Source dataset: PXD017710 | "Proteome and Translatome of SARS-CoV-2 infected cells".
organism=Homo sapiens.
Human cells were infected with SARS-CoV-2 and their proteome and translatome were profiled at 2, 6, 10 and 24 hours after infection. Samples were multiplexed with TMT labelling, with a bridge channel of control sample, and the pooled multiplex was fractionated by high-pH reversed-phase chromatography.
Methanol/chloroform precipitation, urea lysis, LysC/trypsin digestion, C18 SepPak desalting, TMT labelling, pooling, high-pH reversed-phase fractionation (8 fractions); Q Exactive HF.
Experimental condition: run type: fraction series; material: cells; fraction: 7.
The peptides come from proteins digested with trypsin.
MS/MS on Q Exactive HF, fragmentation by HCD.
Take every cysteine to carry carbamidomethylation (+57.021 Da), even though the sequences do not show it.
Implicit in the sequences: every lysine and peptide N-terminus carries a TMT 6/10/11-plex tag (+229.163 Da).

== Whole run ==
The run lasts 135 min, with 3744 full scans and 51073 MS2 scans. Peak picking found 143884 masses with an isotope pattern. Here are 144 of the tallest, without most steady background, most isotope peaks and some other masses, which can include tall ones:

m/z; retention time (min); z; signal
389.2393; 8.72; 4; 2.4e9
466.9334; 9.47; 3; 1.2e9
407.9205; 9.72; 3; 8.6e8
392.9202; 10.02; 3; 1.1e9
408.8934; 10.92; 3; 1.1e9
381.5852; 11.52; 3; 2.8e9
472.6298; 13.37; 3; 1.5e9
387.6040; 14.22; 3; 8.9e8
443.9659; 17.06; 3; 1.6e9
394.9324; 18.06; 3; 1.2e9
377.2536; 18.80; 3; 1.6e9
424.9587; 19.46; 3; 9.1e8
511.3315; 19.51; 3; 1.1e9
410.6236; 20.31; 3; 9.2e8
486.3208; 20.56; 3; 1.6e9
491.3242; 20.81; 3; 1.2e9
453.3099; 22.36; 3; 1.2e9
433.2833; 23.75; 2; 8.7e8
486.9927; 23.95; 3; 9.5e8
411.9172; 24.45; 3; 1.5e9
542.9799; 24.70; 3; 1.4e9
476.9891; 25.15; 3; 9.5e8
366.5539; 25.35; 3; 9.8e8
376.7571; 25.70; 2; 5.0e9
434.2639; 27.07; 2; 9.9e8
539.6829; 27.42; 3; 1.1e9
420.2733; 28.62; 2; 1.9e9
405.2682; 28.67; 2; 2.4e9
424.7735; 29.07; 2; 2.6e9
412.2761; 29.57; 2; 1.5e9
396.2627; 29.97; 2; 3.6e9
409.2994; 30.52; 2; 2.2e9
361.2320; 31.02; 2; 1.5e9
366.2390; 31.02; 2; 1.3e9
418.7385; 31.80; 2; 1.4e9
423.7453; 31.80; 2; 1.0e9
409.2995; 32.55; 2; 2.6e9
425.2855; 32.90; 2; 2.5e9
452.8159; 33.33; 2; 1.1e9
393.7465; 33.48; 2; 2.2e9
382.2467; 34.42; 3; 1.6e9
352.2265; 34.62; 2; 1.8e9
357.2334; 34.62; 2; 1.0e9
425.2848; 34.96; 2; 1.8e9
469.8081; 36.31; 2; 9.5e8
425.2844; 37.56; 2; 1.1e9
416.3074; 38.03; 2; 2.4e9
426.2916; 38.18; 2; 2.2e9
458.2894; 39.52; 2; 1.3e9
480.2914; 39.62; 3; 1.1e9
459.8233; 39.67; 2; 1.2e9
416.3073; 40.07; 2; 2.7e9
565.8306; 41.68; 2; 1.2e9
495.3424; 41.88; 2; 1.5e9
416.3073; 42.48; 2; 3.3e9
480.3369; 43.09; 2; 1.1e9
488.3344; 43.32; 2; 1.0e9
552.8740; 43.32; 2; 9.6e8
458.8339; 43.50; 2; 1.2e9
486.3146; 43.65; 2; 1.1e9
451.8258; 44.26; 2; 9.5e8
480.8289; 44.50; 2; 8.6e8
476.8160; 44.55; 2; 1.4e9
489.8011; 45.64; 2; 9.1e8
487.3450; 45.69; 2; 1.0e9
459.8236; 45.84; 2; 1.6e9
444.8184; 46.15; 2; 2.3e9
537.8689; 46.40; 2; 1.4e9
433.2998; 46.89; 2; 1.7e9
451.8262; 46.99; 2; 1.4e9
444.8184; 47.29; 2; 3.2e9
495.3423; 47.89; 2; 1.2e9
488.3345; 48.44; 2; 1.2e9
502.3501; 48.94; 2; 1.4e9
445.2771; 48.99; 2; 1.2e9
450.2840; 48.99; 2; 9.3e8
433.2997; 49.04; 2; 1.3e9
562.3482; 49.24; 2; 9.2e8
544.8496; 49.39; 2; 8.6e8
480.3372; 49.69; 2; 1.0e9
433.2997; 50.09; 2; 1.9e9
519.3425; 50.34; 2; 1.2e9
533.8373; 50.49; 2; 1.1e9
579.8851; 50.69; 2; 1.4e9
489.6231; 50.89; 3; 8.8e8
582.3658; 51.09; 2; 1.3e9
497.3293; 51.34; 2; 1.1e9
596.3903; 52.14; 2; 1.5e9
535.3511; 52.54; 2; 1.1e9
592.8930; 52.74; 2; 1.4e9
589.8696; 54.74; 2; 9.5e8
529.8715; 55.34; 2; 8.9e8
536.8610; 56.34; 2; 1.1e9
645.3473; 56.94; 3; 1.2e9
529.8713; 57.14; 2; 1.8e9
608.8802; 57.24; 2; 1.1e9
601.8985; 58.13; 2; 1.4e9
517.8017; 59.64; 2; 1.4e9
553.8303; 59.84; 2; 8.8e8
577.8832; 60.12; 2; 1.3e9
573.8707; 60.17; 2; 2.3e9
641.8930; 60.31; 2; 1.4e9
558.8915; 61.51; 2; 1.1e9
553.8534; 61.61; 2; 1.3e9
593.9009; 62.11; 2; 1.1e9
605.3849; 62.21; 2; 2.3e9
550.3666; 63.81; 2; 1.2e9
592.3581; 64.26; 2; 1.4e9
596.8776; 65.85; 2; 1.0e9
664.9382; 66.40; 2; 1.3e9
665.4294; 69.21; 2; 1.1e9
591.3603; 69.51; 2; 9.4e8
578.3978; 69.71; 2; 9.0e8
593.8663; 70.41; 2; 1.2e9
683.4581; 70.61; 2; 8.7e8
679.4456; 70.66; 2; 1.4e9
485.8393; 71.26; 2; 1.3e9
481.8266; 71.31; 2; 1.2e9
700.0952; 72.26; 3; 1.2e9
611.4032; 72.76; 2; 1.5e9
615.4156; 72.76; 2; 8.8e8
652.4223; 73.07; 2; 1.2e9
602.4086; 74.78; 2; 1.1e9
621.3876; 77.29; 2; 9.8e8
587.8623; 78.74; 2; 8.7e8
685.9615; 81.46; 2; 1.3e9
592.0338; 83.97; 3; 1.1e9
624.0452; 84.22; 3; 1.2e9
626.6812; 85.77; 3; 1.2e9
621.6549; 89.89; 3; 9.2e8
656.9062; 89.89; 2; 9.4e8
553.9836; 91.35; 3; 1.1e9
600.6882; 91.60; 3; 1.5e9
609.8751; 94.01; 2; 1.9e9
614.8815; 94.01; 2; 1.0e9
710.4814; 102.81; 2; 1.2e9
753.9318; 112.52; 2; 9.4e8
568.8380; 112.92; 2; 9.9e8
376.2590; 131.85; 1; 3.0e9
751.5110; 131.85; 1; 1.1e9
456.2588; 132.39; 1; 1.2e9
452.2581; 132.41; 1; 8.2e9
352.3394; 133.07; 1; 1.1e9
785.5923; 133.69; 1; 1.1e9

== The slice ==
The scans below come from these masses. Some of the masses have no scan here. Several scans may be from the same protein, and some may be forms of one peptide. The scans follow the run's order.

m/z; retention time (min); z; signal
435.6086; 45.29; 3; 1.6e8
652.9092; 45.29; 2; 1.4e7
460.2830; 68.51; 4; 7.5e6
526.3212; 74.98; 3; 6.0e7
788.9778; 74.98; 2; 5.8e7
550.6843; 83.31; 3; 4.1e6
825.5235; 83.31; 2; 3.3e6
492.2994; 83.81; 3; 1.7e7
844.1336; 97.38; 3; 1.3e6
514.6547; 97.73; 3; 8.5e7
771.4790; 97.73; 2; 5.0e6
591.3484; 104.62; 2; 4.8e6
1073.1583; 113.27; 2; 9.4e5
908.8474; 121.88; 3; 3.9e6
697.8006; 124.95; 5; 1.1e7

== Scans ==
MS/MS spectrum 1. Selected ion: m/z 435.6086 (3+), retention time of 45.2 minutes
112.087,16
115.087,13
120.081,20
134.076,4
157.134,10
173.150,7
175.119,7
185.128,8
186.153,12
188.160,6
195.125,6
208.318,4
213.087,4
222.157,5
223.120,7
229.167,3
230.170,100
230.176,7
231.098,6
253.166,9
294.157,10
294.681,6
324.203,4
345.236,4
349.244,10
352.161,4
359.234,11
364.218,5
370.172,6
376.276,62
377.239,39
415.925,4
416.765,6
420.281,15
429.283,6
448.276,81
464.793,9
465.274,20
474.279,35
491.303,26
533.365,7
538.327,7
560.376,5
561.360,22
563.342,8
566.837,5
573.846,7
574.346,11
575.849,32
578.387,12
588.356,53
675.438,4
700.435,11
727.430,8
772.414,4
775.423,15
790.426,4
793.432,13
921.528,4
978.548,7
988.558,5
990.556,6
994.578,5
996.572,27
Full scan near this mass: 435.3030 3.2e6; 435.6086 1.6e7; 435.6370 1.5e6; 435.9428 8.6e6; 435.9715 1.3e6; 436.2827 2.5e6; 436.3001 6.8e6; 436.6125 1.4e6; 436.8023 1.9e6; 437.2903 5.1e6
Candidates, best first:
1) FAIRPDK	confident, 99%
Assigned peaks: imm R-NH3 112.087 | imm F 120.081 | int(AI-CO) 157.134 | int(AI) 185.128 | int(PD) 213.087 | whole tag 230.170 | y3 2+ 294.681 | a1 349.244 | b4 2+ 359.234 | y4-NH3 2+ 364.218 | y1 376.276 | b1 377.239 | a2 420.281 | b2 448.276 | y6 2+ 464.793 | b6 2+ 465.274 | y2-NH3 474.279 | y2 491.303 | a3 533.365 | b3 561.360 | y3 588.356 | b4-NH3 700.435 | y4-NH3 727.430

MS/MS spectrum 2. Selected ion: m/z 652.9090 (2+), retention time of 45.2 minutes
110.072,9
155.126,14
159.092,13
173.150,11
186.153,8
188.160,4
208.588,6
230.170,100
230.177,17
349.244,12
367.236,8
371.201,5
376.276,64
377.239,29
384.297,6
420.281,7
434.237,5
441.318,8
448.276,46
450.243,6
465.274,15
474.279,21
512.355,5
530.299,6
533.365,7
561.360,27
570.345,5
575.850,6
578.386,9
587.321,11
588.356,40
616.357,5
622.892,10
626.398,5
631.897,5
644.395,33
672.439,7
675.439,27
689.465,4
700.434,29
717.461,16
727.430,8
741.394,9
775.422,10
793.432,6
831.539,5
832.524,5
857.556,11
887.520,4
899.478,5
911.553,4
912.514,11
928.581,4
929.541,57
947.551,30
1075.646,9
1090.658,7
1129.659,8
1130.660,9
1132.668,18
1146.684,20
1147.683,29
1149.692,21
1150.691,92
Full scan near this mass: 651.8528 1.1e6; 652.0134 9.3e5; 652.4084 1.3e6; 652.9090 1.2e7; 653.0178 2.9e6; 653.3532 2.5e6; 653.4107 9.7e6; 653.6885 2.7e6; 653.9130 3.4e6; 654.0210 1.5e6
The same neutral mass as scan 1, at another charge and at about the same time. The peaks in common include scan 1's b1, b2, b3, b6 2+, y1 and y3.
Candidates, best first:
1) FAIRPDK	confident, 99%
Assigned peaks: whole tag 230.170 | a1 349.244 | y1 376.276 | b1 377.239 | a2 420.281 | b2 448.276 | b6 2+ 465.274 | y2-NH3 474.279 | a3 533.365 | b3 561.360 | y3-H2O 570.345 | y3 588.356 | precursor-NH3 2+ 644.395 | a4 689.465 | b4-NH3 700.434 | b4 717.461 | y4-NH3 727.430 | y6-NH3 911.553 | b6-NH3 912.514 | y6 928.581 | b6 929.541

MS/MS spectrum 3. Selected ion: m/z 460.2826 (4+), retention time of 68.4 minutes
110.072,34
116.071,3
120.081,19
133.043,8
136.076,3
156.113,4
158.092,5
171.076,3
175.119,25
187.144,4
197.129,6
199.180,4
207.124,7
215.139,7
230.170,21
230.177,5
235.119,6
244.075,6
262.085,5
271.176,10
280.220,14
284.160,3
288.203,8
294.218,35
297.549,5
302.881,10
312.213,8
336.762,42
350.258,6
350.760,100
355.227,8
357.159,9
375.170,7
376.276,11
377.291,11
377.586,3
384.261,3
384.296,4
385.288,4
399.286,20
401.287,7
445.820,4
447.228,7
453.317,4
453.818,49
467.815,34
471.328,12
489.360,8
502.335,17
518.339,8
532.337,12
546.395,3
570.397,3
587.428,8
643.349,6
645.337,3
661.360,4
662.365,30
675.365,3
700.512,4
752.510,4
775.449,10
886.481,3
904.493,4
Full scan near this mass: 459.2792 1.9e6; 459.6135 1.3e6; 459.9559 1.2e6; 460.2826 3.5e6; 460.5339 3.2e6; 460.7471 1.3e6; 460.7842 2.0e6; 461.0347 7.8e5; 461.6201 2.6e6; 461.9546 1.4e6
Candidates, best first:
1) KLPHELCTLIR	confident, 99%
Assigned peaks: imm H 110.072 | imm C(cam) 133.043 | y1-NH3 158.092 | y1 175.119 | int(TL-CO) 187.144 | int(TL-H2O) 197.129 | int(PH-CO) 207.124 | int(TL) 215.139 | whole tag 230.170 | int(PH) 235.119 | int(CT-H2O) 244.075 | int(CT) 262.085 | y2-NH3 271.176 | y2 288.203 | b1 2+ 294.218 | b4 3+ 312.213 | b2 2+ 350.760 | b5 3+ 355.227 | int(LCT-H2O) 357.159 | int(LCT) 375.170 | y3-NH3 384.261 | b3 2+ 399.286 | y3 401.287 | b4 2+ 467.815 | y4 502.335 | b5 2+ 532.337 | b1 587.428 | y5-NH3 645.337 | y5 662.365 | b2 700.512 | y6 775.449 | y7-H2O 886.481 | y7 904.493

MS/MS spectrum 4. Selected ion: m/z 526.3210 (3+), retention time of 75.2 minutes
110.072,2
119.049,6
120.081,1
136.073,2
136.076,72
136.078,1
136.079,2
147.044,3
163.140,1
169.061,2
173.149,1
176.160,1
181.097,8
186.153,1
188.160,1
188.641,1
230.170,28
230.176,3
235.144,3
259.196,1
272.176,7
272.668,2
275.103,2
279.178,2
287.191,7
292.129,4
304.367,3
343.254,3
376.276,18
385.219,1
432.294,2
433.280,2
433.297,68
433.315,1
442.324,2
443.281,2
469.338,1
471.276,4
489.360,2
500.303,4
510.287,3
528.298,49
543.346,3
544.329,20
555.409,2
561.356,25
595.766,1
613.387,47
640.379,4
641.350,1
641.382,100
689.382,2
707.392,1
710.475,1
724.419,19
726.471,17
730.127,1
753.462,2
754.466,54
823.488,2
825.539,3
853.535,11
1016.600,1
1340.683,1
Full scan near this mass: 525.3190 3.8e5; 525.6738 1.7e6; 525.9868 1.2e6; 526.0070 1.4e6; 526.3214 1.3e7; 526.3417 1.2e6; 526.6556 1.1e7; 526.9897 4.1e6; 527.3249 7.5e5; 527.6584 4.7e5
Candidates, best first:
1) GPSGLLVYQGK	confident, 99%
Assigned peaks: imm Y 136.076 | y1 2+ 188.641 | whole tag 230.170 | a1 259.196 | y3-NH3 2+ 272.668 | b1 287.191 | int(YQ) 292.129 | y1 376.276 | y2 433.297 | a3 443.281 | b3 471.276 | a4 500.303 | b4-H2O 510.287 | b4 528.298 | y3-H2O 543.346 | y3-NH3 544.329 | y3 561.356 | a5 613.387 | b5 641.382 | y4-NH3 707.392 | y4 724.419 | a6 726.471 | b6 754.466 | y5 823.488 | a7 825.539 | b7 853.535 | b8 1016.600

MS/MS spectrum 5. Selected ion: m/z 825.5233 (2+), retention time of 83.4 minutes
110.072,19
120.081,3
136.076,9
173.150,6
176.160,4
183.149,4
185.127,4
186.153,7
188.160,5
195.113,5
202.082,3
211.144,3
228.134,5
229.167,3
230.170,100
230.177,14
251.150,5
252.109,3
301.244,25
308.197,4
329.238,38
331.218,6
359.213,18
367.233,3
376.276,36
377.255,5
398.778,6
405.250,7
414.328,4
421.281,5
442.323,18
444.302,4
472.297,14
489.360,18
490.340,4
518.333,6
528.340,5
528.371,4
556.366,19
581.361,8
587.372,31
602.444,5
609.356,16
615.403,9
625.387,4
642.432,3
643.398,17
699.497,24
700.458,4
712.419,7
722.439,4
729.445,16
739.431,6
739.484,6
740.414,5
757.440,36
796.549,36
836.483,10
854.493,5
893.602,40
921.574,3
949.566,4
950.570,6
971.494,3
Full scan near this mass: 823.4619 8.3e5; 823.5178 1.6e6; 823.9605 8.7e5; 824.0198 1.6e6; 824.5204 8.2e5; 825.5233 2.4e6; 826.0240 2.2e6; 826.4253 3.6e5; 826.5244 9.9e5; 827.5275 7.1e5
Candidates, best first:
1) VLNSNPPPIIK	confident, 99%
Assigned peaks: int(PI-CO) 183.149 | int(PP) 195.113 | int(NS) 202.082 | int(PI) 211.144 | int(LN) 228.134 | whole tag 230.170 | a1 301.244 | int(PPI) 308.197 | b1 329.238 | y1 376.276 | y5 2+ 398.778 | int(PPPI) 405.250 | a2 414.328 | int(PPII) 421.281 | b2 442.323 | y2 489.360 | int(PPPII) 518.333 | a3 528.371 | b3 556.366 | y3 602.444 | a4 615.403 | b4-H2O 625.387 | b4 643.398 | y4 699.497 | a5 729.445 | b5-H2O 739.431 | b5-NH3 740.414 | b5 757.440 | y5 796.549 | b6-H2O 836.483 | b6 854.493 | y6 893.602

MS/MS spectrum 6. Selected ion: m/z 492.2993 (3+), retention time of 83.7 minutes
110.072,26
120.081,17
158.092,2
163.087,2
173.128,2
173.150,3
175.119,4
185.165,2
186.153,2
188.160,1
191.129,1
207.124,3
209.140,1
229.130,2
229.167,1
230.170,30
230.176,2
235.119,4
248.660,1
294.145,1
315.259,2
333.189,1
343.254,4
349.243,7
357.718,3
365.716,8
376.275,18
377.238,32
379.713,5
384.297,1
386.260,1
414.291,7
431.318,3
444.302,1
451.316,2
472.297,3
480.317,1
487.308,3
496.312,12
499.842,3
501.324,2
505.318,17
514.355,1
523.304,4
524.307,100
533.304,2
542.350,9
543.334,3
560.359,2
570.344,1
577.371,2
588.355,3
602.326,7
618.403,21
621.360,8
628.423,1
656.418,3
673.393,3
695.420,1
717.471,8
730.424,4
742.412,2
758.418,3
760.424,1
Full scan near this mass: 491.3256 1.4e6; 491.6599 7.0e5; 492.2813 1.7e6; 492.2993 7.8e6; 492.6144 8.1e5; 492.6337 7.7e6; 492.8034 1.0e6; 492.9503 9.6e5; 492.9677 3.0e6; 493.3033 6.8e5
Candidates, best first:
1) FFPHVLEK	confident, 99%
Assigned peaks: imm H 110.072 | imm F 120.081 | int(PH-CO) 207.124 | whole tag 230.170 | int(PH) 235.119 | a1 349.243 | y1 376.275 | b1 377.238 | b4 2+ 379.713 | y2-H2O 487.308 | a2 496.312 | y2 505.318 | b2 524.307 | y3 618.403 | b3 621.360 | y4 717.471 | a4 730.424 | b4 758.418

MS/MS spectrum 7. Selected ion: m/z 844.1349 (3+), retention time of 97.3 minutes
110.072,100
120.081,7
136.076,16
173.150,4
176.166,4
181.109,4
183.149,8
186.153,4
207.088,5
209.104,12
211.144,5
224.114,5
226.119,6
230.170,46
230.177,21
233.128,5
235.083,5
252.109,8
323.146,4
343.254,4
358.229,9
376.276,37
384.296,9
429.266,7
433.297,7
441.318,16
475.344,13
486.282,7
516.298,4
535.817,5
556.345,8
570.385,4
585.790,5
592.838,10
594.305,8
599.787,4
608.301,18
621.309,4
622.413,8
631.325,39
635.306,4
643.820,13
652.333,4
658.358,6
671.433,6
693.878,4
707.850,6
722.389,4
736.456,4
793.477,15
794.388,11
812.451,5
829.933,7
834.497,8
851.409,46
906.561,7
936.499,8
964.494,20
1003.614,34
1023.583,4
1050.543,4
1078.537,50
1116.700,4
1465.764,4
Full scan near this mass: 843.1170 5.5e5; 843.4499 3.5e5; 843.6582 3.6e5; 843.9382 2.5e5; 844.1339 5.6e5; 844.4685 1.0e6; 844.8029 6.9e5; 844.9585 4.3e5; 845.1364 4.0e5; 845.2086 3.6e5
Candidates, best first:
1) QASDYGINHAQLPLGNFVK	confident, 99%
Assigned peaks: imm H 110.072 | imm F 120.081 | imm Y 136.076 | int(HA-CO) 181.109 | int(LP-CO) 183.149 | int(HA) 209.104 | int(LP) 211.144 | int(NH-CO) 224.114 | whole tag 230.170 | int(NH) 252.109 | int(NHA) 323.146 | b1 358.229 | y1 376.276 | b2 429.266 | y2 475.344 | b3 516.298 | b9-NH3 2+ 599.787 | b9 2+ 608.301 | y3 622.413 | b4 631.325 | b10-NH3 2+ 635.306 | b10 2+ 643.820 | b11 2+ 707.850 | y4 736.456 | y5 793.477 | b5 794.388 | b6 851.409 | y6 906.561 | a7 936.499 | b7 964.494 | y7 1003.614 | a8 1050.543 | b8 1078.537 | y8 1116.700

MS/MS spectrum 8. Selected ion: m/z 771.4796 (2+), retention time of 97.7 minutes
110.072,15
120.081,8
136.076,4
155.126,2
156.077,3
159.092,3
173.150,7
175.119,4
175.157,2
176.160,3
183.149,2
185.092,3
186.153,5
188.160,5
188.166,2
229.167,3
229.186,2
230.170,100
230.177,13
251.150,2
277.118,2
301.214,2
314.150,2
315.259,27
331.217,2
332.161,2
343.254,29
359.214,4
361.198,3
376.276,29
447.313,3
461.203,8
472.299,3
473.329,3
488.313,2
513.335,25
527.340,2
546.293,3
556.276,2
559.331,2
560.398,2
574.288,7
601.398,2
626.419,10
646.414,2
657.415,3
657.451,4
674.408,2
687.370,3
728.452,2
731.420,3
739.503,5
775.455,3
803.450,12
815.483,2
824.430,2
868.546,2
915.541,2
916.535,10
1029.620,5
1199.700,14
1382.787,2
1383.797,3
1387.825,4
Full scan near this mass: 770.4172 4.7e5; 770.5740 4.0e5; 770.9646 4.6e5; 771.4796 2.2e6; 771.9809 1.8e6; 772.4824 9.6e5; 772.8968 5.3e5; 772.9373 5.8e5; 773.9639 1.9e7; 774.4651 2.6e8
Candidates, best first:
1) LPSFELLHK	confident, 99%
Assigned peaks: imm H 110.072 | imm F 120.081 | int(PS) 185.092 | whole tag 230.170 | int(LH) 251.150 | int(FE) 277.118 | int(PSF-H2O) 314.150 | a1 315.259 | int(PSF) 332.161 | b1 343.254 | y1 376.276 | int(PSFE) 461.203 | y2 513.335 | b3 527.340 | int(PSFEL) 574.288 | y3 626.419 | a4 646.414 | b4 674.408 | int(PSFELL) 687.370 | y4 739.503 | a5 775.455 | b5 803.450 | y5 868.546 | b6 916.535 | b7 1029.620 | y8 1199.700

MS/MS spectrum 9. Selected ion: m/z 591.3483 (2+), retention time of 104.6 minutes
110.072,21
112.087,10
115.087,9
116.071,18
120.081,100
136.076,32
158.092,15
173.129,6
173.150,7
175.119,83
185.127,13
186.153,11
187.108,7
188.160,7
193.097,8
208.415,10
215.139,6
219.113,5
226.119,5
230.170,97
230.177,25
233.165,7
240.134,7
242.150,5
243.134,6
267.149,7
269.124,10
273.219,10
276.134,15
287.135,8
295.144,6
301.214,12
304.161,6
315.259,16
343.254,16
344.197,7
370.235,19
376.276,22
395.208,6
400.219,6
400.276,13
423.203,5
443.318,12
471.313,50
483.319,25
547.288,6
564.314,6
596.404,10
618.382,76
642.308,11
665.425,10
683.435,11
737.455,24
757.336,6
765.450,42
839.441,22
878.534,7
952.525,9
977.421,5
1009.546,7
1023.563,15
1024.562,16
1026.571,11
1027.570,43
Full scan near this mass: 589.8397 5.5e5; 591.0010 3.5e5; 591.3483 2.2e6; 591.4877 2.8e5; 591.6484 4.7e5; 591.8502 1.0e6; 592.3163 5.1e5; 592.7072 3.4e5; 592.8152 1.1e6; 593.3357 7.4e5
Candidates, best first:
1) LGAFFLER	confident, 99%
Assigned peaks: imm R-NH3 112.087 | imm F 120.081 | y1-NH3 158.092 | y1 175.119 | int(LE-CO) 215.139 | int(AF) 219.113 | whole tag 230.170 | int(LE) 243.134 | int(FF-CO) 267.149 | int(GAF) 276.134 | y2-NH3 287.135 | int(FF) 295.144 | y2 304.161 | a1 315.259 | b1 343.254 | y3-NH3 400.219 | b2 400.276 | int(GAFF) 423.203 | a3 443.318 | b3 471.313 | y4-NH3 547.288 | y4 564.314 | b4 618.382 | a5 737.455 | b5 765.450 | y7 839.441 | b6 878.534

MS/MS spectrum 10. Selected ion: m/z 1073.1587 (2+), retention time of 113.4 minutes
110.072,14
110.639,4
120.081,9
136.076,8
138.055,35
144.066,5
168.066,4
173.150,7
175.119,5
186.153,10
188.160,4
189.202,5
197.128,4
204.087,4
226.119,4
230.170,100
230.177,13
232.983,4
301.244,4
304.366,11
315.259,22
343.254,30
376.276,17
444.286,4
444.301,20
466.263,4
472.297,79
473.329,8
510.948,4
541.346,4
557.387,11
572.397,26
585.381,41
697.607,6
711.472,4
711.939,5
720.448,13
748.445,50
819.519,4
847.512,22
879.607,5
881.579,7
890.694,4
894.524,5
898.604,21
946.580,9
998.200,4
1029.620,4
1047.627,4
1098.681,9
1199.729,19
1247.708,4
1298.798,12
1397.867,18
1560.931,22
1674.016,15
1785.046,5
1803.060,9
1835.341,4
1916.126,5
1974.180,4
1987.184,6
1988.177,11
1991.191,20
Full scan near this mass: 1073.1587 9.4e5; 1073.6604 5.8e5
Candidates, best first:
1) LEIYVVTAEGLRPVK	confident, 99%
Assigned peaks: imm Y 136.076 | int(PV) 197.128 | whole tag 230.170 | a1 315.259 | b1 343.254 | y1 376.276 | a2 444.301 | b2 472.297 | a3 557.387 | y3 572.397 | b3 585.381 | y4-NH3 711.472 | a4 720.448 | b4 748.445 | a5 819.519 | b5 847.512 | y6-NH3 881.579 | y6 898.604 | b6 946.580 | b7-H2O 1029.620 | b7 1047.627 | y8 1098.681 | y9 1199.729 | b9 1247.708 | y10 1298.798 | y11 1397.867 | y12 1560.931 | y13 1674.016 | y14-H2O 1785.046 | y14 1803.060

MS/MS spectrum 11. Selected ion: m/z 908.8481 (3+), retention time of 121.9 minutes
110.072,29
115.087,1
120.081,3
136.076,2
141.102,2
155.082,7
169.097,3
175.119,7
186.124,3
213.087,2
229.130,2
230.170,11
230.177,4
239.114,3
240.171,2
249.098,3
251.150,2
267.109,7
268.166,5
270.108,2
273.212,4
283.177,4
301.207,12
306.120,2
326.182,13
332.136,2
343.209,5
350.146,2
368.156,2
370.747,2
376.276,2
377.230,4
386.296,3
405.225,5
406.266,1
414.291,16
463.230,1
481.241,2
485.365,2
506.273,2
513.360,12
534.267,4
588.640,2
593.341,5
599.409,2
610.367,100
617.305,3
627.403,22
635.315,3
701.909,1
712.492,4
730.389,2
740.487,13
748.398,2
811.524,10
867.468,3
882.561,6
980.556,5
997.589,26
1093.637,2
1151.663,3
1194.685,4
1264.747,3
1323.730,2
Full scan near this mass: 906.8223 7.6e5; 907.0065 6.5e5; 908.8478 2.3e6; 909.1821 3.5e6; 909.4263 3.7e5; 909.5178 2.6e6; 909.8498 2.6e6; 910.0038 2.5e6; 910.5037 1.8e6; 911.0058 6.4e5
Candidates, best first:
1) ALVNLAADPGLHETLLAADPGLPAR	confident, 99%
Assigned peaks: imm H 110.072 | int(PA-CO) 141.102 | int(PG) 155.082 | int(PA) 169.097 | y1 175.119 | int(DP) 213.087 | y2-NH3 229.130 | whole tag 230.170 | int(HE-CO) 239.114 | int(HE-H2O) 249.098 | int(LH) 251.150 | int(HE) 267.109 | int(PGL) 268.166 | int(DPG) 270.108 | a1 273.212 | b1 301.207 | y3-NH3 326.182 | y3 343.209 | int(HET-H2O) 350.146 | int(HET) 368.156 | a2 386.296 | int(PGLH) 405.225 | b2 414.291 | int(LHET) 481.241 | a3 485.365 | b3 513.360 | int(PGLHE) 534.267 | y6-NH3 593.341 | a4 599.409 | y6 610.367 | b4 627.403 | int(PGLHET) 635.315 | a5 712.492 | b5 740.487 | b6 811.524 | y9 867.468 | b7 882.561 | y10 980.556 | b8 997.589 | y11 1093.637 | b10 1151.663 | y12 1194.685 | b11 1264.747 | y13 1323.730

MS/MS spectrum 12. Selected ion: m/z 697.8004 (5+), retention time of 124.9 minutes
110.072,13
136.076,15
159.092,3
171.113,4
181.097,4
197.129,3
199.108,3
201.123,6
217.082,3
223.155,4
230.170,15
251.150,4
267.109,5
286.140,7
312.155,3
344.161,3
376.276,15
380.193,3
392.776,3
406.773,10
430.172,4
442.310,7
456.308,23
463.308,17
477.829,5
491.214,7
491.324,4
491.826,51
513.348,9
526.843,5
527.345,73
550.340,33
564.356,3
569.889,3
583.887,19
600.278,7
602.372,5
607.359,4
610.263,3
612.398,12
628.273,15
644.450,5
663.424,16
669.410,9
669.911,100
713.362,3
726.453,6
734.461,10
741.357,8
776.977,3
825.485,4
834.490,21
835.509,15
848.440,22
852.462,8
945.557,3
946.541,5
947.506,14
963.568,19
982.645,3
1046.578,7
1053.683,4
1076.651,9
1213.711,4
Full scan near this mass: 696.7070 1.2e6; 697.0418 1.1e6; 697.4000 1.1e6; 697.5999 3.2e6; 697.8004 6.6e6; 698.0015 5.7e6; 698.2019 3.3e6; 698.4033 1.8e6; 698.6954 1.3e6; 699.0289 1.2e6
Candidates, best first:
1) GKPAVAALGDLTDLPTYEHIQTALSSK selected as M+1	confident, 99%
Assigned peaks: imm H 110.072 | imm Y 136.076 | int(AV) 171.113 | int(PT-H2O) 181.097 | int(PT) 199.108 | int(LS) 201.123 | int(TD) 217.082 | y2-H2O 2+ 223.155 | whole tag 230.170 | int(HI) 251.150 | int(EH) 267.109 | int(LGD) 286.140 | y1 376.276 | int(EHI) 380.193 | b4 2+ 406.773 | int(YEH) 430.172 | b5 2+ 456.308 | y2 463.308 | int(PTYE) 491.214 | b6 2+ 491.826 | b7 2+ 527.345 | y3 550.340 | b8 2+ 583.887 | y9 2+ 607.359 | b9 2+ 612.398 | int(PTYEH) 628.273 | b2 644.450 | y4 663.424 | b10 2+ 669.911 | b11 2+ 726.453 | y5 734.461 | int(PTYEHI) 741.357 | b12 2+ 776.977 | b13-H2O 2+ 825.485 | b13 2+ 834.490 | y6 835.509 | y13 2+ 852.462 | y7-H2O 945.557 | y7-NH3 946.541 | y25 3+ 947.506 | y7 963.568 | b6 982.645 | b7 1053.683 | y8 1076.651 | y9 1213.711

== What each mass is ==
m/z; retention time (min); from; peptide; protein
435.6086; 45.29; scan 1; FAIRPDK; CYB5R3
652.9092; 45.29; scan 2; FAIRPDK; CYB5R3
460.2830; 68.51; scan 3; KLPHELCTLIR; PMPCA
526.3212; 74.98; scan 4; GPSGLLVYQGK; CYB5R3
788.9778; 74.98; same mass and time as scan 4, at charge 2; GPSGLLVYQGK; CYB5R3
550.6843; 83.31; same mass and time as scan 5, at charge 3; VLNSNPPPIIK; NDC1
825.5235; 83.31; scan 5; VLNSNPPPIIK; NDC1
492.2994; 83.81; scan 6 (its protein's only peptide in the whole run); FFPHVLEK; GINS4 (rests on one peptide)
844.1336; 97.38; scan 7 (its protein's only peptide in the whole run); QASDYGINHAQLPLGNFVK; TRMT10A (rests on one peptide)
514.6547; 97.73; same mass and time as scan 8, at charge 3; LPSFELLHK; DDB1
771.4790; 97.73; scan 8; LPSFELLHK; DDB1
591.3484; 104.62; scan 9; LGAFFLER; GINS3
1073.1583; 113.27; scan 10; LEIYVVTAEGLRPVK; DDB1
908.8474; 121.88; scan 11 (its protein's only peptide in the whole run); ALVNLAADPGLHETLLAADPGLPAR; HGH1 (rests on one peptide)
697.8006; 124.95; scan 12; GKPAVAALGDLTDLPTYEHIQTALSSK selected as M+1; PMPCA

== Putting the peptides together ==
- Scans 1, 2 and 4: 2 peptides of NADH-cytochrome b5 reductase 3 (CYB5R3, P00387). These scans cover residues 144-154 and 157-163 of its 301 residues.
- Scans 3 and 12: 2 peptides of Mitochondrial-processing peptidase subunit alpha (PMPCA, Q10713). These scans cover residues 460-470 and 487-513 of its 525 residues.
- Scans 8 and 10: 2 peptides of DNA damage-binding protein 1 (DDB1, Q16531). These scans cover residues 39-53 and 571-579 of its 1140 residues.